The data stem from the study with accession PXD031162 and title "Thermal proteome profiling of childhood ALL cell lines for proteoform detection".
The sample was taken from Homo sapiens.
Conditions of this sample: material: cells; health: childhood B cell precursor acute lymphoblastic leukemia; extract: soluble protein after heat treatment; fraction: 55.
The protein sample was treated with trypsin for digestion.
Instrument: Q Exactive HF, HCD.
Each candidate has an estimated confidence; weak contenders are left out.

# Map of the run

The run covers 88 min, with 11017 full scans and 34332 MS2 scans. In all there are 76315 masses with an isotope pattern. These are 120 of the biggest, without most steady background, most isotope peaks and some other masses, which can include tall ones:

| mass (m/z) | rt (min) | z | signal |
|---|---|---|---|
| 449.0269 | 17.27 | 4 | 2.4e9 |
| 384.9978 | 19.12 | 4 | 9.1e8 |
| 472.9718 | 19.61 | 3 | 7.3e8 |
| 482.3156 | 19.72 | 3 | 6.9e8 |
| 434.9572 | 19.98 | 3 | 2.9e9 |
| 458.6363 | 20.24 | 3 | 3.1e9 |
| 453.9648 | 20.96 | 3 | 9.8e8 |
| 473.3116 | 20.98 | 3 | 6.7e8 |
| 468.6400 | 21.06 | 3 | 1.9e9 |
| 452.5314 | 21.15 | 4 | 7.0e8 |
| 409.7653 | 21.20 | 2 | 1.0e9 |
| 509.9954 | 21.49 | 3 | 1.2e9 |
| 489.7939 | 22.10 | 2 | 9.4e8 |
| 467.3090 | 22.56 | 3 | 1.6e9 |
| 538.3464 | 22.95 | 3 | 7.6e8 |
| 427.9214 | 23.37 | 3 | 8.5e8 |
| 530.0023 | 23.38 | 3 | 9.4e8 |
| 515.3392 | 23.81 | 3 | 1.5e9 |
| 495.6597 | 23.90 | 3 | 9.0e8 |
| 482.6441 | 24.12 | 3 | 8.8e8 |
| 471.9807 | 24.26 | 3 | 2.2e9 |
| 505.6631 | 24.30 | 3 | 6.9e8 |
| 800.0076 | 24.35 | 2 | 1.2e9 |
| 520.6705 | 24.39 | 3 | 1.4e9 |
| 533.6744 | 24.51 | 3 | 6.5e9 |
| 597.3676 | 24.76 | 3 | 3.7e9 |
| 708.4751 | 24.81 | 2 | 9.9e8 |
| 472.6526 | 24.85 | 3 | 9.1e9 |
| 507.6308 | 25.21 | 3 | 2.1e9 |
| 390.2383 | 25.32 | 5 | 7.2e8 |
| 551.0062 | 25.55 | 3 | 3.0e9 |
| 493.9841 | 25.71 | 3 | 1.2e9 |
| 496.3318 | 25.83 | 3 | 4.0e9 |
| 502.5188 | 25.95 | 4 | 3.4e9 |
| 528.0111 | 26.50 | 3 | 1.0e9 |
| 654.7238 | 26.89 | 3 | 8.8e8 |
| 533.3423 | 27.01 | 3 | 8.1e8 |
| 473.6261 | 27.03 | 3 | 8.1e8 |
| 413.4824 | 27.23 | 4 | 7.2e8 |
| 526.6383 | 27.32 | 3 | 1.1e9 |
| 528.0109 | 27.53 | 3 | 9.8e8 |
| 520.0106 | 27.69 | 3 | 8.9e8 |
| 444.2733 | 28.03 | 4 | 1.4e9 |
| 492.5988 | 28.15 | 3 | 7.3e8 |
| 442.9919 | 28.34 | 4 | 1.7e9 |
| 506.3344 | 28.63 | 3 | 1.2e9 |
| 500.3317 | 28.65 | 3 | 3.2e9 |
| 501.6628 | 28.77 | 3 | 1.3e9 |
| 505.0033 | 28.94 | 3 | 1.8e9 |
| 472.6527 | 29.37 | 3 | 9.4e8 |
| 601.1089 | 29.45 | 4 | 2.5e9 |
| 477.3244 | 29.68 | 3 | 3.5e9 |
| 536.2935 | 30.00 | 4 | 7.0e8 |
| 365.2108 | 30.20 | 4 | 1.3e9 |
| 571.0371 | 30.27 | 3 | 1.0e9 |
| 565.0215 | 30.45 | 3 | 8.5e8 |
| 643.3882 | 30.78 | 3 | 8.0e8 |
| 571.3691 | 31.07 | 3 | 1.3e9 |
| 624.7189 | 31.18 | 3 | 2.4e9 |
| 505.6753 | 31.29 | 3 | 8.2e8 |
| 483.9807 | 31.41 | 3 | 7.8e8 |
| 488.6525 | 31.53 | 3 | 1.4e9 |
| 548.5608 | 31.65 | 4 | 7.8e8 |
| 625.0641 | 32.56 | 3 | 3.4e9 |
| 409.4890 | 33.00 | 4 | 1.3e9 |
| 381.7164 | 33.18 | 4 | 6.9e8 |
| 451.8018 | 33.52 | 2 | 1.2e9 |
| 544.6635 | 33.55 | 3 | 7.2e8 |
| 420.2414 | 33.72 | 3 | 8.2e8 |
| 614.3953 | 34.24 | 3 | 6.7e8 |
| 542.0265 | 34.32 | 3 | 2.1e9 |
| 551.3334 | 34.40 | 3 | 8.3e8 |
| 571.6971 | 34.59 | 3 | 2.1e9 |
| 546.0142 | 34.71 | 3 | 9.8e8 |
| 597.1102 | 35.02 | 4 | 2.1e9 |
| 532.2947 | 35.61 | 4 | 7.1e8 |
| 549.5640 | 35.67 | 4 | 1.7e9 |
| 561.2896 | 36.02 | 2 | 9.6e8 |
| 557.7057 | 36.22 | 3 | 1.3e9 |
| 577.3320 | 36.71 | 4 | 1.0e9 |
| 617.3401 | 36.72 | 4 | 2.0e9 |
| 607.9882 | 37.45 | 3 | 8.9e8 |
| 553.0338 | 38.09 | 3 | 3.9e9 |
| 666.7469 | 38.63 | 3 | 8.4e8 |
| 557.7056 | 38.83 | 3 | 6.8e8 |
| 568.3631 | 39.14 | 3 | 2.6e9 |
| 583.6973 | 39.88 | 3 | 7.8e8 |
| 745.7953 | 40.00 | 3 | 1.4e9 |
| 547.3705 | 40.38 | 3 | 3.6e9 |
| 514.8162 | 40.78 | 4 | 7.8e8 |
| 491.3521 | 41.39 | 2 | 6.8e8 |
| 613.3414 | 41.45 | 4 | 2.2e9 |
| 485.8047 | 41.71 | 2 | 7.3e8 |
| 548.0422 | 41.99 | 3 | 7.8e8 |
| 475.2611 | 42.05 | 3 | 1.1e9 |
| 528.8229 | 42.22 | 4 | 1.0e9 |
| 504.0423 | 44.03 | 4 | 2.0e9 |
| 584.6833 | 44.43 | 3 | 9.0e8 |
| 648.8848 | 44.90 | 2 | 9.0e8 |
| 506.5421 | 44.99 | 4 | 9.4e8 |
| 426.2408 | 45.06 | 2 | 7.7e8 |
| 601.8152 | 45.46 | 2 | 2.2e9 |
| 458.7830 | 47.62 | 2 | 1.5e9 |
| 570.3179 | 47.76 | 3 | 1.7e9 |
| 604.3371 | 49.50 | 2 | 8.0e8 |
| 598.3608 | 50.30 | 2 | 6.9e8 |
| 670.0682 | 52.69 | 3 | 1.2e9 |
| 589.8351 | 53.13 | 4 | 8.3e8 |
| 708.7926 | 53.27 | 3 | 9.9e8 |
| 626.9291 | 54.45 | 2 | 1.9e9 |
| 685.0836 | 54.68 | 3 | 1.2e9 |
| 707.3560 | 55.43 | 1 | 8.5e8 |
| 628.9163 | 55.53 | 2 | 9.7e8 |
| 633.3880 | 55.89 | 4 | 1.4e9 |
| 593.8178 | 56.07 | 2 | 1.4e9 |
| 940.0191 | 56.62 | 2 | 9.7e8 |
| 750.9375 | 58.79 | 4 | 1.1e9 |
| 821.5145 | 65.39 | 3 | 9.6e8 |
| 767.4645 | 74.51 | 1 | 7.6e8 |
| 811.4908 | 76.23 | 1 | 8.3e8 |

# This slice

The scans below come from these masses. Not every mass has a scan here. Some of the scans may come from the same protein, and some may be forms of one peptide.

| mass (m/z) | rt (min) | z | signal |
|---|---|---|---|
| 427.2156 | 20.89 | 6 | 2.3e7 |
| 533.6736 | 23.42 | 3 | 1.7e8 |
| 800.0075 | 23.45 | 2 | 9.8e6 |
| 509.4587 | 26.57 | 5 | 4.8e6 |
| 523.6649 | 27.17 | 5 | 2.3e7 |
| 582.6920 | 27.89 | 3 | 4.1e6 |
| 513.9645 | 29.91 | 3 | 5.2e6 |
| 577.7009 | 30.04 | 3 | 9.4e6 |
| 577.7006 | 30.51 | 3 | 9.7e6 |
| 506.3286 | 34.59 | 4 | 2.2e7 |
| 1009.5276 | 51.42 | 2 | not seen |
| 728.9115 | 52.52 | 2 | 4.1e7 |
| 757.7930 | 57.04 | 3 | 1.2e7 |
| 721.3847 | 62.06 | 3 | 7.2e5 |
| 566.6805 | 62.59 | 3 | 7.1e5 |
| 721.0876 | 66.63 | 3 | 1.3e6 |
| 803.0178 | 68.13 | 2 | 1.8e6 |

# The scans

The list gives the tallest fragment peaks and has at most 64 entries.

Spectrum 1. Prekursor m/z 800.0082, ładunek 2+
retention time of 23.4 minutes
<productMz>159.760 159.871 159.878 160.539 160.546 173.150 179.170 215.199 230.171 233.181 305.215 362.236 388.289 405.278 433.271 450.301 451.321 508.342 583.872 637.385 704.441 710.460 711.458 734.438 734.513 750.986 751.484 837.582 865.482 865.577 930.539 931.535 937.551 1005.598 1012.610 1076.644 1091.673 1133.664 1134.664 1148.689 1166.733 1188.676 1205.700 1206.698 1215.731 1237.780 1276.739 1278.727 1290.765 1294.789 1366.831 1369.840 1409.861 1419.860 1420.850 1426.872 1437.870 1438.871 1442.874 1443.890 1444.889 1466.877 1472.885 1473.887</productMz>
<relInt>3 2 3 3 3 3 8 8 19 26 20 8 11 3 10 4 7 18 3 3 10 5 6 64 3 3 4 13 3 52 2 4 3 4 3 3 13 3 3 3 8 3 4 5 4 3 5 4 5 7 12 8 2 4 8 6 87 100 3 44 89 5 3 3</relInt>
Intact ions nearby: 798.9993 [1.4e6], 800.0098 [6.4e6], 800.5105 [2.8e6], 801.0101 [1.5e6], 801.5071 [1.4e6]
Interpretation: [TMTpro]-GAK[TMTpro]PEGK[TMTpro], very strong
Source protein: Condensin complex subunit 1 (NCAPD2, Q15021)
Peak labels:
y1 451.32
y2 508.34
y3 637.39
y4 734.44
y5 1166.73
y5++ 583.87
y6 1237.78
b1 362.24
b2 433.27
b3 865.58
b5 1091.67
b6 1148.69
a2 405.28
a3 837.58
whole tag 305.22

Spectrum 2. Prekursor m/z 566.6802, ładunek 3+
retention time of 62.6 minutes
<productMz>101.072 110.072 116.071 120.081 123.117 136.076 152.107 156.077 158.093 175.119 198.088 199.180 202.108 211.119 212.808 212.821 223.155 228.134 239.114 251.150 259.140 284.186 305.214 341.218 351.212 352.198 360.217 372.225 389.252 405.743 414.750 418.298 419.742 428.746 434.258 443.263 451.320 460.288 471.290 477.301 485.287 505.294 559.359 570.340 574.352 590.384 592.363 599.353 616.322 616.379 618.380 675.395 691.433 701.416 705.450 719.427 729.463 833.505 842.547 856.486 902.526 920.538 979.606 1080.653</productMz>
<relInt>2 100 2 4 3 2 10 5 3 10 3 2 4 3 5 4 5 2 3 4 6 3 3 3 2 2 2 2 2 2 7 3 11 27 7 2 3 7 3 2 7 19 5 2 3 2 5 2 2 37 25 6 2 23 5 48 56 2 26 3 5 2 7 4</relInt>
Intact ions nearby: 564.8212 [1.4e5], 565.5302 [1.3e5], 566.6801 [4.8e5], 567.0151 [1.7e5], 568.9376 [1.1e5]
Interpretation: [TMTpro]-EAITHLLGVALTR, very strong
Source protein: Condensin complex subunit 1 (NCAPD2, Q15021)
Peak labels:
y1 175.12
y3 389.25
y4 460.29
y5 559.36
y6 616.38
y7 729.46
y8 842.55
y9 979.61
y10 1080.65
b1 434.26
b2 505.29
b3 618.38
b4 719.43
b5 856.49
b5++ 428.75
b6++ 485.29
b8++ 570.34
y1-NH3 158.09
y2-NH3 259.14
y3-NH3 372.23
y4-NH3 443.26
y6-NH3 599.35
b4-H2O 701.42
b5-H2O++ 419.74
a2 477.30
a3 590.38
a4 691.43
int. TH-CO 211.12
int. HL-CO 223.16
int. GVA 228.13
int. TH 239.11
int. HL 251.15
int. LGVA 341.22
int. ITH 352.20
Imm-H 110.07
whole tag 305.21

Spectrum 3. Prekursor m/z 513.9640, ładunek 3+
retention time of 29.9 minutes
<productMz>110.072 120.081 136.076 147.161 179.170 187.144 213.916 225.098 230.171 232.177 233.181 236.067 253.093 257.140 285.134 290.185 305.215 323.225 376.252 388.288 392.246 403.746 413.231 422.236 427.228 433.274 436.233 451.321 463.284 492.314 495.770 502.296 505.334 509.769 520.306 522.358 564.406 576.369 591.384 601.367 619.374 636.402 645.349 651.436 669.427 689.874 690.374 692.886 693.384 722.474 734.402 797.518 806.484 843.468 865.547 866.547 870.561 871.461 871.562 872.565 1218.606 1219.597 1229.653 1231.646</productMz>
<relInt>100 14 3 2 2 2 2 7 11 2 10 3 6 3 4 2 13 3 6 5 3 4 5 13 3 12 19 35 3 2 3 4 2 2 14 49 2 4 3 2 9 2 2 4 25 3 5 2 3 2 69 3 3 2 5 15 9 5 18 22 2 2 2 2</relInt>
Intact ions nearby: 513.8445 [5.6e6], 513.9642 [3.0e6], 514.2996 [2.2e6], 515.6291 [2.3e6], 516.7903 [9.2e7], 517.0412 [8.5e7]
Interpretation: [TMTpro]-QSVDHFAK[TMTpro], very strong
Source protein: eIF5-mimic protein 1 (BZW2, Q9Y6E2)
Peak labels:
y1 451.32
y2 522.36
y3 669.43
y4 806.48
y4++ 403.75
b1 433.27
b2 520.31
b3 619.37
b4 734.40
b5 871.46
b5++ 436.23
b6++ 509.77
y2-NH3 505.33
b2-H2O 502.30
b3-H2O 601.37
b5-H2O++ 427.23
a2 492.31
a3 591.38
a5 843.47
int. DH-CO 225.10
int. DH 253.09
int. HF-CO 257.14
int. HF 285.13
Imm-H 110.07
Imm-F 120.08
whole tag 305.22

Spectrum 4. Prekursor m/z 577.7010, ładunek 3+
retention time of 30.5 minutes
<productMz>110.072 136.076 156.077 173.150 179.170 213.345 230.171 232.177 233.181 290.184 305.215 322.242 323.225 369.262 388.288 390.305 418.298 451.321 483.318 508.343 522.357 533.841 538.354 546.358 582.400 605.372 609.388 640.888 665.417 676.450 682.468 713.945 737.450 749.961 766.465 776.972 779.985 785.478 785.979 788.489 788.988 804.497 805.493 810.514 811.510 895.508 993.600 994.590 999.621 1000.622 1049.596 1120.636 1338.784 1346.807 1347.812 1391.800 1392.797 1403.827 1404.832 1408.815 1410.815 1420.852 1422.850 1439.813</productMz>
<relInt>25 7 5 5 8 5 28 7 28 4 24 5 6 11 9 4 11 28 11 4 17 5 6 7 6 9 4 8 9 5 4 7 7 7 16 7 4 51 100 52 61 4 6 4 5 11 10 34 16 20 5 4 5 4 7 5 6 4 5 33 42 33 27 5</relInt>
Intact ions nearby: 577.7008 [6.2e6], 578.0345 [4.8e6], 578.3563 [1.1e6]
Interpretation: [TMTpro]-K[TMTpro]VETE[Methyl]AK[TMTpro], strong
Source protein: Structural maintenance of chromosomes protein 1A (SMC1A, Q14683)
Peak labels:
y1 451.32
y2 522.36
y3 665.42
y4 766.47
y5 895.51
b1++ 369.26
b3++ 483.32
b4++ 533.84
b5++ 605.37
b6++ 640.89
whole tag 305.22

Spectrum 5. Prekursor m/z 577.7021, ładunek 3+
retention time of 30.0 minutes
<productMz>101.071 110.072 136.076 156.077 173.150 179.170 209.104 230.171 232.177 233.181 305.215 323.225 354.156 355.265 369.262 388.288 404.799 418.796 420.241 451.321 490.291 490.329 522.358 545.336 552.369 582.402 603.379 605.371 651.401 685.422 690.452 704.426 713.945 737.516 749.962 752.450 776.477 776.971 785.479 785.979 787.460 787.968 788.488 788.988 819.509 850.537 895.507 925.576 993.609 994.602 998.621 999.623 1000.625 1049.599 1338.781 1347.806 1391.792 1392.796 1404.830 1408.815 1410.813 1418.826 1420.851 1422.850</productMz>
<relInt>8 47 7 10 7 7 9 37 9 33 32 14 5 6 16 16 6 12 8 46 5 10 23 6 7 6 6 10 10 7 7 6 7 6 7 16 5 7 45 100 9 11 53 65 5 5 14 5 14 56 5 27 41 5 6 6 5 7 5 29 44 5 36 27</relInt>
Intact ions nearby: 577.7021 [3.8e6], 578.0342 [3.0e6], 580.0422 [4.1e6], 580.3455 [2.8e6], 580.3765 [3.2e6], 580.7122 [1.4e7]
Interpretation: [TMTpro]-K[TMTpro]VE[Methyl]TEAK[TMTpro], weak
Source protein: Structural maintenance of chromosomes protein 1A (SMC1A, Q14683), if the peptide is right
Peak labels:
y1 451.32
y2 522.36
y3 651.40
y4 752.45
y5 895.51
b1 737.52
b1++ 369.26
b2++ 418.80
b3++ 490.33
b5++ 605.37
whole tag 305.22

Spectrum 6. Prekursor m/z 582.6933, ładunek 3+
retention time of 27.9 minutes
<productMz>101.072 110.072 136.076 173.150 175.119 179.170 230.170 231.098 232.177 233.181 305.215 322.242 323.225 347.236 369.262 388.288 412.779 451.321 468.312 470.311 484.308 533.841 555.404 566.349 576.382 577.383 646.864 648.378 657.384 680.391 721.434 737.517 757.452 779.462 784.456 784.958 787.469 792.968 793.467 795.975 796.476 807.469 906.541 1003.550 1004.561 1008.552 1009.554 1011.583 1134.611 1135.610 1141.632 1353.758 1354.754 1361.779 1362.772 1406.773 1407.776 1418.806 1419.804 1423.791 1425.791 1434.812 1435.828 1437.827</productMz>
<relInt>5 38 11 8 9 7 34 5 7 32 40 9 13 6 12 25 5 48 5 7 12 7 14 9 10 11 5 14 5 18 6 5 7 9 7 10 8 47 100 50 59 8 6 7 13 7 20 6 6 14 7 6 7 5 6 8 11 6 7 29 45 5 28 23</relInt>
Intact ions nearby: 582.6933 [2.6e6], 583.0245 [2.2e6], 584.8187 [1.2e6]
Interpretation: [TMTpro]-K[TMTpro]SE[Methyl]VNDK[TMTpro], strong
Source protein: Structural maintenance of chromosomes protein 1A (SMC1A, Q14683)
Peak labels:
y1 451.32
y2 566.35
y3 680.39
y4 779.46
y6 1009.55
b1 737.52
b1++ 369.26
b2++ 412.78
b3++ 484.31
b4++ 533.84
b6++ 648.38
whole tag 305.22

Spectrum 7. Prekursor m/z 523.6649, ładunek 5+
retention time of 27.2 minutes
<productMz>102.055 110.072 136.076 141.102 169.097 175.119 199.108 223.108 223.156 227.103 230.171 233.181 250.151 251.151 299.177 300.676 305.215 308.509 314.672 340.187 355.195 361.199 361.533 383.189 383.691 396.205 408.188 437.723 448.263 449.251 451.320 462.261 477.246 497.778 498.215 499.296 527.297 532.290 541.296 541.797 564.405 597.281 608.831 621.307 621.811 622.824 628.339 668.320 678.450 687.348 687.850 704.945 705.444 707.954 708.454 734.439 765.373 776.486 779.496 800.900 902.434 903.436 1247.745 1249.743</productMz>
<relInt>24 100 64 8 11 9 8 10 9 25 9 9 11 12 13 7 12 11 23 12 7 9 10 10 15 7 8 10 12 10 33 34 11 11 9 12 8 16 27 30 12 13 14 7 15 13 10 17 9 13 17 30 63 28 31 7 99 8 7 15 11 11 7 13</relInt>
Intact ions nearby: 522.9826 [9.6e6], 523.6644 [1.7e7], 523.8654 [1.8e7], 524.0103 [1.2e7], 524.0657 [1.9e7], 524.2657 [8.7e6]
Interpretation: [TMTpro]-NNRPHASYEPELHPAVC[Carbamidomethyl]YR, very strong
Source protein: TATA box-binding protein-like 1 (TBPL1, P62380)
Peak labels:
y1 175.12
y3 498.22
y4 597.28
y5 668.32
y6 765.37
y6++ 383.19
y7 902.43
y10++ 621.31
b5++ 462.26
b5+++ 308.51
b6++ 497.78
b7++ 541.30
b7+++ 361.20
b8++ 622.82
b9++ 687.35
b7-H2O++ 532.29
int. PA-CO 141.10
int. PA 169.10
int. EP-CO 199.11
int. LH-CO 223.16
int. EP 227.10
int. LH 251.15
int. PEL 340.19
int. PELH 477.25
Imm-E 102.06
Imm-H 110.07
Imm-Y 136.08
whole tag 305.22
b7+++ iso1 361.53
b7++ iso1 541.80
b9++ iso1 687.85
y7 iso1 903.44

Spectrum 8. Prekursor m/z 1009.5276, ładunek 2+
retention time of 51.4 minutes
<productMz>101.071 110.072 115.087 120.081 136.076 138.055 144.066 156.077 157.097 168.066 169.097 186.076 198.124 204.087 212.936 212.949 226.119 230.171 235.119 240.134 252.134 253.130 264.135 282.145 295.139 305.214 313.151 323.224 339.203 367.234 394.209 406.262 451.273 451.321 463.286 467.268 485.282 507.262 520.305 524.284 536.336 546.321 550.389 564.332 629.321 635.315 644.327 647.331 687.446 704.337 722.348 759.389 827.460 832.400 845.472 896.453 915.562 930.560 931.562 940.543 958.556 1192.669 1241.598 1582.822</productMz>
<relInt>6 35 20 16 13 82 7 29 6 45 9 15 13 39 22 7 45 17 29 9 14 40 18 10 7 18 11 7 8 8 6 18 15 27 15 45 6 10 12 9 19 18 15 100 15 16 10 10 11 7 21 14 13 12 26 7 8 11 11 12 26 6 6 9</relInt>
Interpretation: no peptide assigned

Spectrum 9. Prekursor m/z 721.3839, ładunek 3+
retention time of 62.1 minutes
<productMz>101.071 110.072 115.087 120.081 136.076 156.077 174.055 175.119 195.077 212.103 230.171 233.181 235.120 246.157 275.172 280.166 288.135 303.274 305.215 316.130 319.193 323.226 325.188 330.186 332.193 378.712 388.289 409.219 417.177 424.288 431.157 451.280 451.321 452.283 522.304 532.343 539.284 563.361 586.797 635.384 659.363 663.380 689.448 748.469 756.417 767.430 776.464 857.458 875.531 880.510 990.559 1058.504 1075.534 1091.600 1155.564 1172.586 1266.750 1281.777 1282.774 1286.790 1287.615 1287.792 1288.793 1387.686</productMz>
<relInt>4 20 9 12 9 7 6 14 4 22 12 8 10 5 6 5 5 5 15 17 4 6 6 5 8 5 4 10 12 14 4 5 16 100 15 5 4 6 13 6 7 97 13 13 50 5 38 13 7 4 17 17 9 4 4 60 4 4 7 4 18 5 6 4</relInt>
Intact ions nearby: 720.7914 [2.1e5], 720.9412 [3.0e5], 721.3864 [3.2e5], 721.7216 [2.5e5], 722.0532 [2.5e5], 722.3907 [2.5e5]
Interpretation: [TMTpro]-FPNLVDPW[Dioxidation]TPHLYAR, strong
Source protein: Condensin complex subunit 1 (NCAPD2, Q15021)
Peak labels:
y1 175.12
y2 246.16
y3 409.22
y4 522.30
y5 659.36
y5++ 330.19
y6 756.42
y6++ 378.71
y7 857.46
y8 1075.53
y9 1172.59
y9++ 586.80
y10 1287.62
b1 452.28
b3 663.38
b4 776.46
b5 875.53
b6 990.56
y8-NH3 1058.50
y9-NH3 1155.56
a1 424.29
a3 635.38
a4 748.47
int. PN 212.10
int. PH 235.12
int. PW[Dioxidation]-CO 288.14
int. PW[Dioxidation] 316.13
int. PNL 325.19
int. PW[Dioxidation]T 417.18
int. DPW[Dioxidation] 431.16
int. PNLVD 539.28
Imm-H 110.07
Imm-F 120.08
Imm-Y 136.08
whole tag 305.22

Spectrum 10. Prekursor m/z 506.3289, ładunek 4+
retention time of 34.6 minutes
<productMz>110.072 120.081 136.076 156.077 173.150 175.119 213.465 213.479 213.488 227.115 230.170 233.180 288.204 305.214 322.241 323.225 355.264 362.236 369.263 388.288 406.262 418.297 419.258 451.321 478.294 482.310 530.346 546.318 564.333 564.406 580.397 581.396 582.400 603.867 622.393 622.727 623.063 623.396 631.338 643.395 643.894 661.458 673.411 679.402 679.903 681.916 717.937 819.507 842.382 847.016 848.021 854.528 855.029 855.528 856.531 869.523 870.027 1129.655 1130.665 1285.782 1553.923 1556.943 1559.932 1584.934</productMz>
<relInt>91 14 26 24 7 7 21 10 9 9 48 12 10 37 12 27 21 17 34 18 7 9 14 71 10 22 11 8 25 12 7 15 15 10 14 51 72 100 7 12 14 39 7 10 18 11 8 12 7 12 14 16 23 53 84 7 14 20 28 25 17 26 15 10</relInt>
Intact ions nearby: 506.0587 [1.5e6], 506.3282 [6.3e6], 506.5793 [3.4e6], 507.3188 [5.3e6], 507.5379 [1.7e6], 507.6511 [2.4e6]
Interpretation: [TMTpro]-K[TMTpro]PELERPIK[TMTpro], very strong
Source protein: Large neutral amino acids transporter small subunit 1 (SLC7A5, Q01650)
Peak labels:
y1 451.32
y2 564.41
y3 661.46
y6++ 530.35
y8 1285.78
y8++ 643.40
b1++ 369.26
b3++ 482.31
whole tag 305.21
y8++ iso1 643.89

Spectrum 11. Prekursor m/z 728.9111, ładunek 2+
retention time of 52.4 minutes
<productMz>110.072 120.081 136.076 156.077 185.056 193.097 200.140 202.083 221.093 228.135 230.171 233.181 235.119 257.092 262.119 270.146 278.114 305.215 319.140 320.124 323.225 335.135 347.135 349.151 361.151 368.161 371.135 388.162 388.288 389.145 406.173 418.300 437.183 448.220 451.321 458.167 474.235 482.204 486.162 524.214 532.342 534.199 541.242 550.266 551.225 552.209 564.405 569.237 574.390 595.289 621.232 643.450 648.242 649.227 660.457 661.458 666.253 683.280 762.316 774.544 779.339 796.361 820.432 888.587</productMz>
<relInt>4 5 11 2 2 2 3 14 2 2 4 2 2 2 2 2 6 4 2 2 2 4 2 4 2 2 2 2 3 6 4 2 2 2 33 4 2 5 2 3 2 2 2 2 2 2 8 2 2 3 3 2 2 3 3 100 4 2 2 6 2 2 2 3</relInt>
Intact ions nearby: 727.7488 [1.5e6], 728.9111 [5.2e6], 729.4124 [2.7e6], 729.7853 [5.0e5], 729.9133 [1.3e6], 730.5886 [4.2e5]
Interpretation: SNFGYNIPLK[TMTpro], very strong
Source protein: Proteasome subunit alpha type-3 (PSMA3, P25788)
Peak labels:
y1 451.32
y2 564.41
y3 661.46
y4 774.54
y5 888.59
b2 202.08
b3 349.15
b4 406.17
b5 569.24
b6 683.28
b7 796.36
y3-H2O 643.45
b2-NH3 185.06
b4-H2O 388.16
b4-NH3 389.15
b5-H2O 551.23
b5-NH3 552.21
b6-NH3 666.25
b7-NH3 779.34
a5 541.24
int. GY-CO 193.10
int. NI-CO 200.14
int. GY 221.09
int. NI 228.14
int. NF 262.12
int. YN 278.11
int. NFG 319.14
int. GYN 335.14
int. FGY 368.16
int. GYNI 448.22
int. NFGY 482.20
Imm-F 120.08
Imm-Y 136.08
whole tag 305.22

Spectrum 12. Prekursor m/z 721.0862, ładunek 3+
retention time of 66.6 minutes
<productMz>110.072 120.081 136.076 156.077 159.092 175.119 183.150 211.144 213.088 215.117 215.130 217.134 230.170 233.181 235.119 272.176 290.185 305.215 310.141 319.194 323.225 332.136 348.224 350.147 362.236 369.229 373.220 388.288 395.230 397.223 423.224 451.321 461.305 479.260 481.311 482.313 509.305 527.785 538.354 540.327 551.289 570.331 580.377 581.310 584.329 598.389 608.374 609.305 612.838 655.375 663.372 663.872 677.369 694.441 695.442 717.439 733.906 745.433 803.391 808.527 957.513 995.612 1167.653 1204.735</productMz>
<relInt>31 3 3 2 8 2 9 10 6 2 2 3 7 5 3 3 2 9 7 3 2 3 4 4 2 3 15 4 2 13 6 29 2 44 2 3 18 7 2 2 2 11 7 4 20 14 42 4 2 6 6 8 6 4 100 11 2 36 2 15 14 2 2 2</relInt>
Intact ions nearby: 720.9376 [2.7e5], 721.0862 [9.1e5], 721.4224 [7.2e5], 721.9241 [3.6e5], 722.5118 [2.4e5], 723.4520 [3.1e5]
Interpretation: [TMTpro]-GFVHPDPLWIPFK[TMTpro], very strong
Source protein: Condensin complex subunit 1 (NCAPD2, Q15021)
Peak labels:
y1 451.32
y2 598.39
y3 695.44
y3++ 348.22
y4 808.53
y7 1204.74
b1 362.24
b2 509.31
b3 608.37
b4 745.43
b4++ 373.22
b6 957.51
b6++ 479.26
b7++ 527.79
b8 1167.65
b8++ 584.33
b9++ 677.37
b10++ 733.91
a2 481.31
a3 580.38
a4 717.44
int. PL-CO 183.15
int. PL 211.14
int. PD 213.09
int. HP 235.12
int. PDP 310.14
int. HPD 350.15
int. PLW 397.22
int. PDPL 423.22
int. PDPLW 609.31
Imm-H 110.07
Imm-F 120.08
Imm-W 159.09
whole tag 305.22

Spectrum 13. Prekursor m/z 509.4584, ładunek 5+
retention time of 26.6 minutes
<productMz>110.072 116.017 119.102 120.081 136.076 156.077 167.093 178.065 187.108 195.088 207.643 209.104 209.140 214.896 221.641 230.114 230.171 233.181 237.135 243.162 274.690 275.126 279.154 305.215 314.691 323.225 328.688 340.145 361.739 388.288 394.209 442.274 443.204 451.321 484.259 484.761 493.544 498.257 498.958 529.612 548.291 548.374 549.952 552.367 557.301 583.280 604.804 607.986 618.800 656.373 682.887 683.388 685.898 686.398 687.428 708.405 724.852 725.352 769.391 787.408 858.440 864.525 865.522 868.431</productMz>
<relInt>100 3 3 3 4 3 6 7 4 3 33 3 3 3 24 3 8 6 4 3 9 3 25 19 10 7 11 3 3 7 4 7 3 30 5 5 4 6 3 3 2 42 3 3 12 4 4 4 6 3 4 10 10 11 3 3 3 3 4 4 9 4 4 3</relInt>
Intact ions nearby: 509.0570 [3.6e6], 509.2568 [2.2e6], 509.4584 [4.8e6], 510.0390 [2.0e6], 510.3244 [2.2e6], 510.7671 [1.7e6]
Interpretation: [TMTpro]-HDVMAHVHTFGHC[Carbamidomethyl]C[Carbamidomethyl]PK[TMTpro] as its M+2 isotope, very strong
Source protein: Adenylosuccinate lyase (ADSL, P30566)
Peak labels:
y1 451.32
y2 548.37
y2++ 274.69
y3 708.41
y4 868.43
b1 442.27
b1++ 221.64
b2 557.30
b2++ 279.15
b3 656.37
b3++ 328.69
b4 787.41
b4++ 394.21
b5 858.44
b6++ 498.26
int. GH-CO 167.09
int. GH 195.09
int. AH 209.10
int. HV-CO 209.14
int. HV 237.14
int. MAH 340.15
int. HTFG 443.20
Imm-H 110.07
Imm-F 120.08
whole tag 305.22

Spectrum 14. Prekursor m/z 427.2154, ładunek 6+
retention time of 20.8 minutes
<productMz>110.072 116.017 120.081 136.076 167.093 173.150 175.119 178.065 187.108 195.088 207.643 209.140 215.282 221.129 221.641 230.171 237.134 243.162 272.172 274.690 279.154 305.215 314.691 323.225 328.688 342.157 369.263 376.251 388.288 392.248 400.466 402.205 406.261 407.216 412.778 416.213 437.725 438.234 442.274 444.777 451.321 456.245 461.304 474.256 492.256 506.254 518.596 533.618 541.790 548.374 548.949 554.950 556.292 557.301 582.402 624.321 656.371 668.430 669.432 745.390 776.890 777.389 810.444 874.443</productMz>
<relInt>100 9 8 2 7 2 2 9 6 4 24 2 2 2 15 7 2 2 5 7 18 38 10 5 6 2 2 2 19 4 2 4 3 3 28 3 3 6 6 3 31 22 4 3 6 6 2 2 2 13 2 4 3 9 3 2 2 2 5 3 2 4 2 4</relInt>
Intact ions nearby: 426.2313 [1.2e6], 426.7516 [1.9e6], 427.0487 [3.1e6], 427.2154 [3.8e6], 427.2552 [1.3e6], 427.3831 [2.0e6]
Interpretation: [TMTpro]-HDVM[Oxidation]AHVHTFGHC[Carbamidomethyl]C[Carbamidomethyl]PK[TMTpro] as its M+1 isotope, very strong
Source protein: Adenylosuccinate lyase (ADSL, P30566)
Peak labels:
y1 451.32
y2 548.37
y2++ 274.69
b1 442.27
b1++ 221.64
b2 557.30
b2++ 279.15
b3 656.37
b3++ 328.69
b4++ 402.21
b5 874.44
b5++ 437.73
b6++ 506.25
b8++ 624.32
b11++ 776.89
b5-CH4SO 810.44
int. GH-CO 167.09
int. GH 195.09
int. HV-CO 209.14
int. HV 237.13
int. FGH 342.16
Imm-H 110.07
Imm-F 120.08
whole tag 305.22
b11++ iso1 777.39

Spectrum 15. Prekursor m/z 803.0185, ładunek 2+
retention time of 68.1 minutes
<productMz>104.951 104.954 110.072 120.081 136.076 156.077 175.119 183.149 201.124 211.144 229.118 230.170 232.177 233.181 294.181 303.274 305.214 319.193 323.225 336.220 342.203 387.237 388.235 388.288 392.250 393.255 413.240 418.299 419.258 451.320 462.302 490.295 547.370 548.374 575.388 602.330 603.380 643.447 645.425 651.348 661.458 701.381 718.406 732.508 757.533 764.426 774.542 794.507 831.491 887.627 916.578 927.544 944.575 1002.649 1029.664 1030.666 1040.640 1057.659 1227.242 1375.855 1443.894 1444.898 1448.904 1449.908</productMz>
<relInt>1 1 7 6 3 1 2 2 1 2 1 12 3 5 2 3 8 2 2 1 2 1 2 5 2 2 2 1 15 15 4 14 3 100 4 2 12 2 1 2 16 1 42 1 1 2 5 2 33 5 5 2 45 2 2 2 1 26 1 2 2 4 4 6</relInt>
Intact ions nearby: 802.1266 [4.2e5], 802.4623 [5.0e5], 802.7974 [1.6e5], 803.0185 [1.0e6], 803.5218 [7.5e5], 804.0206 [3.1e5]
Interpretation: [TMTpro]-NALDLLLPK[TMTpro], very strong
Source protein: Adenylosuccinate lyase (ADSL, P30566)
Peak labels:
y1 451.32
y2 548.37
y3 661.46
y4 774.54
y5 887.63
y6 1002.65
b1 419.26
b2 490.30
b3 603.38
b4 718.41
b5 831.49
b6 944.58
b7 1057.66
y3-H2O 643.45
b4-NH3 701.38
b6-NH3 927.54
b7-NH3 1040.64
a2 462.30
a3 575.39
a6 916.58
a7 1029.66
parent-NH3++ 794.51
int. LP-CO 183.15
int. LD-CO 201.12
int. LP 211.14
int. LD 229.12
int. LDL 342.20
int. ALDL 413.24
whole tag 305.21
a7 iso1 1030.67

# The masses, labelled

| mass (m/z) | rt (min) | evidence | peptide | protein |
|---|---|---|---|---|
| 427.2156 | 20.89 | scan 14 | [TMTpro]-HDVM[Oxidation]AHVHTFGHC[Carbamidomethyl]C[Carbamidomethyl]PK[TMTpro] as its M+1 isotope | ADSL |
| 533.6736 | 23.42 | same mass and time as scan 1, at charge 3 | [TMTpro]-GAK[TMTpro]PEGK[TMTpro] | NCAPD2 |
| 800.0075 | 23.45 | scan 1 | [TMTpro]-GAK[TMTpro]PEGK[TMTpro] | NCAPD2 |
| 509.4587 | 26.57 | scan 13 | [TMTpro]-HDVMAHVHTFGHC[Carbamidomethyl]C[Carbamidomethyl]PK[TMTpro] as its M+2 isotope | ADSL |
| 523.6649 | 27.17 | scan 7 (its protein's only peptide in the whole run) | [TMTpro]-NNRPHASYEPELHPAVC[Carbamidomethyl]YR | TBPL1 (rests on one peptide) |
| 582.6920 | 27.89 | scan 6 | [TMTpro]-K[TMTpro]SE[Methyl]VNDK[TMTpro] | SMC1A |
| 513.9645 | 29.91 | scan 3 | [TMTpro]-QSVDHFAK[TMTpro] | BZW2 |
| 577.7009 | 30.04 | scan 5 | [TMTpro]-K[TMTpro]VE[Methyl]TEAK[TMTpro] (only a guess) | SMC1A, if the peptide is right |
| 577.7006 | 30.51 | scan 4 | [TMTpro]-K[TMTpro]VETE[Methyl]AK[TMTpro] | SMC1A |
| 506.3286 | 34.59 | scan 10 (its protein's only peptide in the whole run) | [TMTpro]-K[TMTpro]PELERPIK[TMTpro] | SLC7A5 (rests on one peptide) |
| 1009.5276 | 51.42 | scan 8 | unassigned | - |
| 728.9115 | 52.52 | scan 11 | SNFGYNIPLK[TMTpro] | PSMA3 |
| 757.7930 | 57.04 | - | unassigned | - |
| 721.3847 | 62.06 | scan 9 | [TMTpro]-FPNLVDPW[Dioxidation]TPHLYAR | NCAPD2 |
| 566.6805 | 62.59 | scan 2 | [TMTpro]-EAITHLLGVALTR | NCAPD2 |
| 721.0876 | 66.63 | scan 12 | [TMTpro]-GFVHPDPLWIPFK[TMTpro] | NCAPD2 |
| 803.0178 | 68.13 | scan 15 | [TMTpro]-NALDLLLPK[TMTpro] | ADSL |

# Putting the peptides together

- Scans 1, 2, 9 and 12: 4 peptides of Condensin complex subunit 1 (NCAPD2, Q15021). These scans cover residues 221-233, 856-868, 1086-1100 and 1273-1279 of its 1401 residues.
- Scans 4 and 6: 2 peptides of Structural maintenance of chromosomes protein 1A (SMC1A, Q14683). These scans cover residues 414-420 and 881-887 of its 1233 residues. Scan 5 may belong here too.
- Scans 13, 14 and 15: 2 peptides of Adenylosuccinate lyase (ADSL, P30566). These scans cover residues 86-101 and 126-134 of its 484 residues.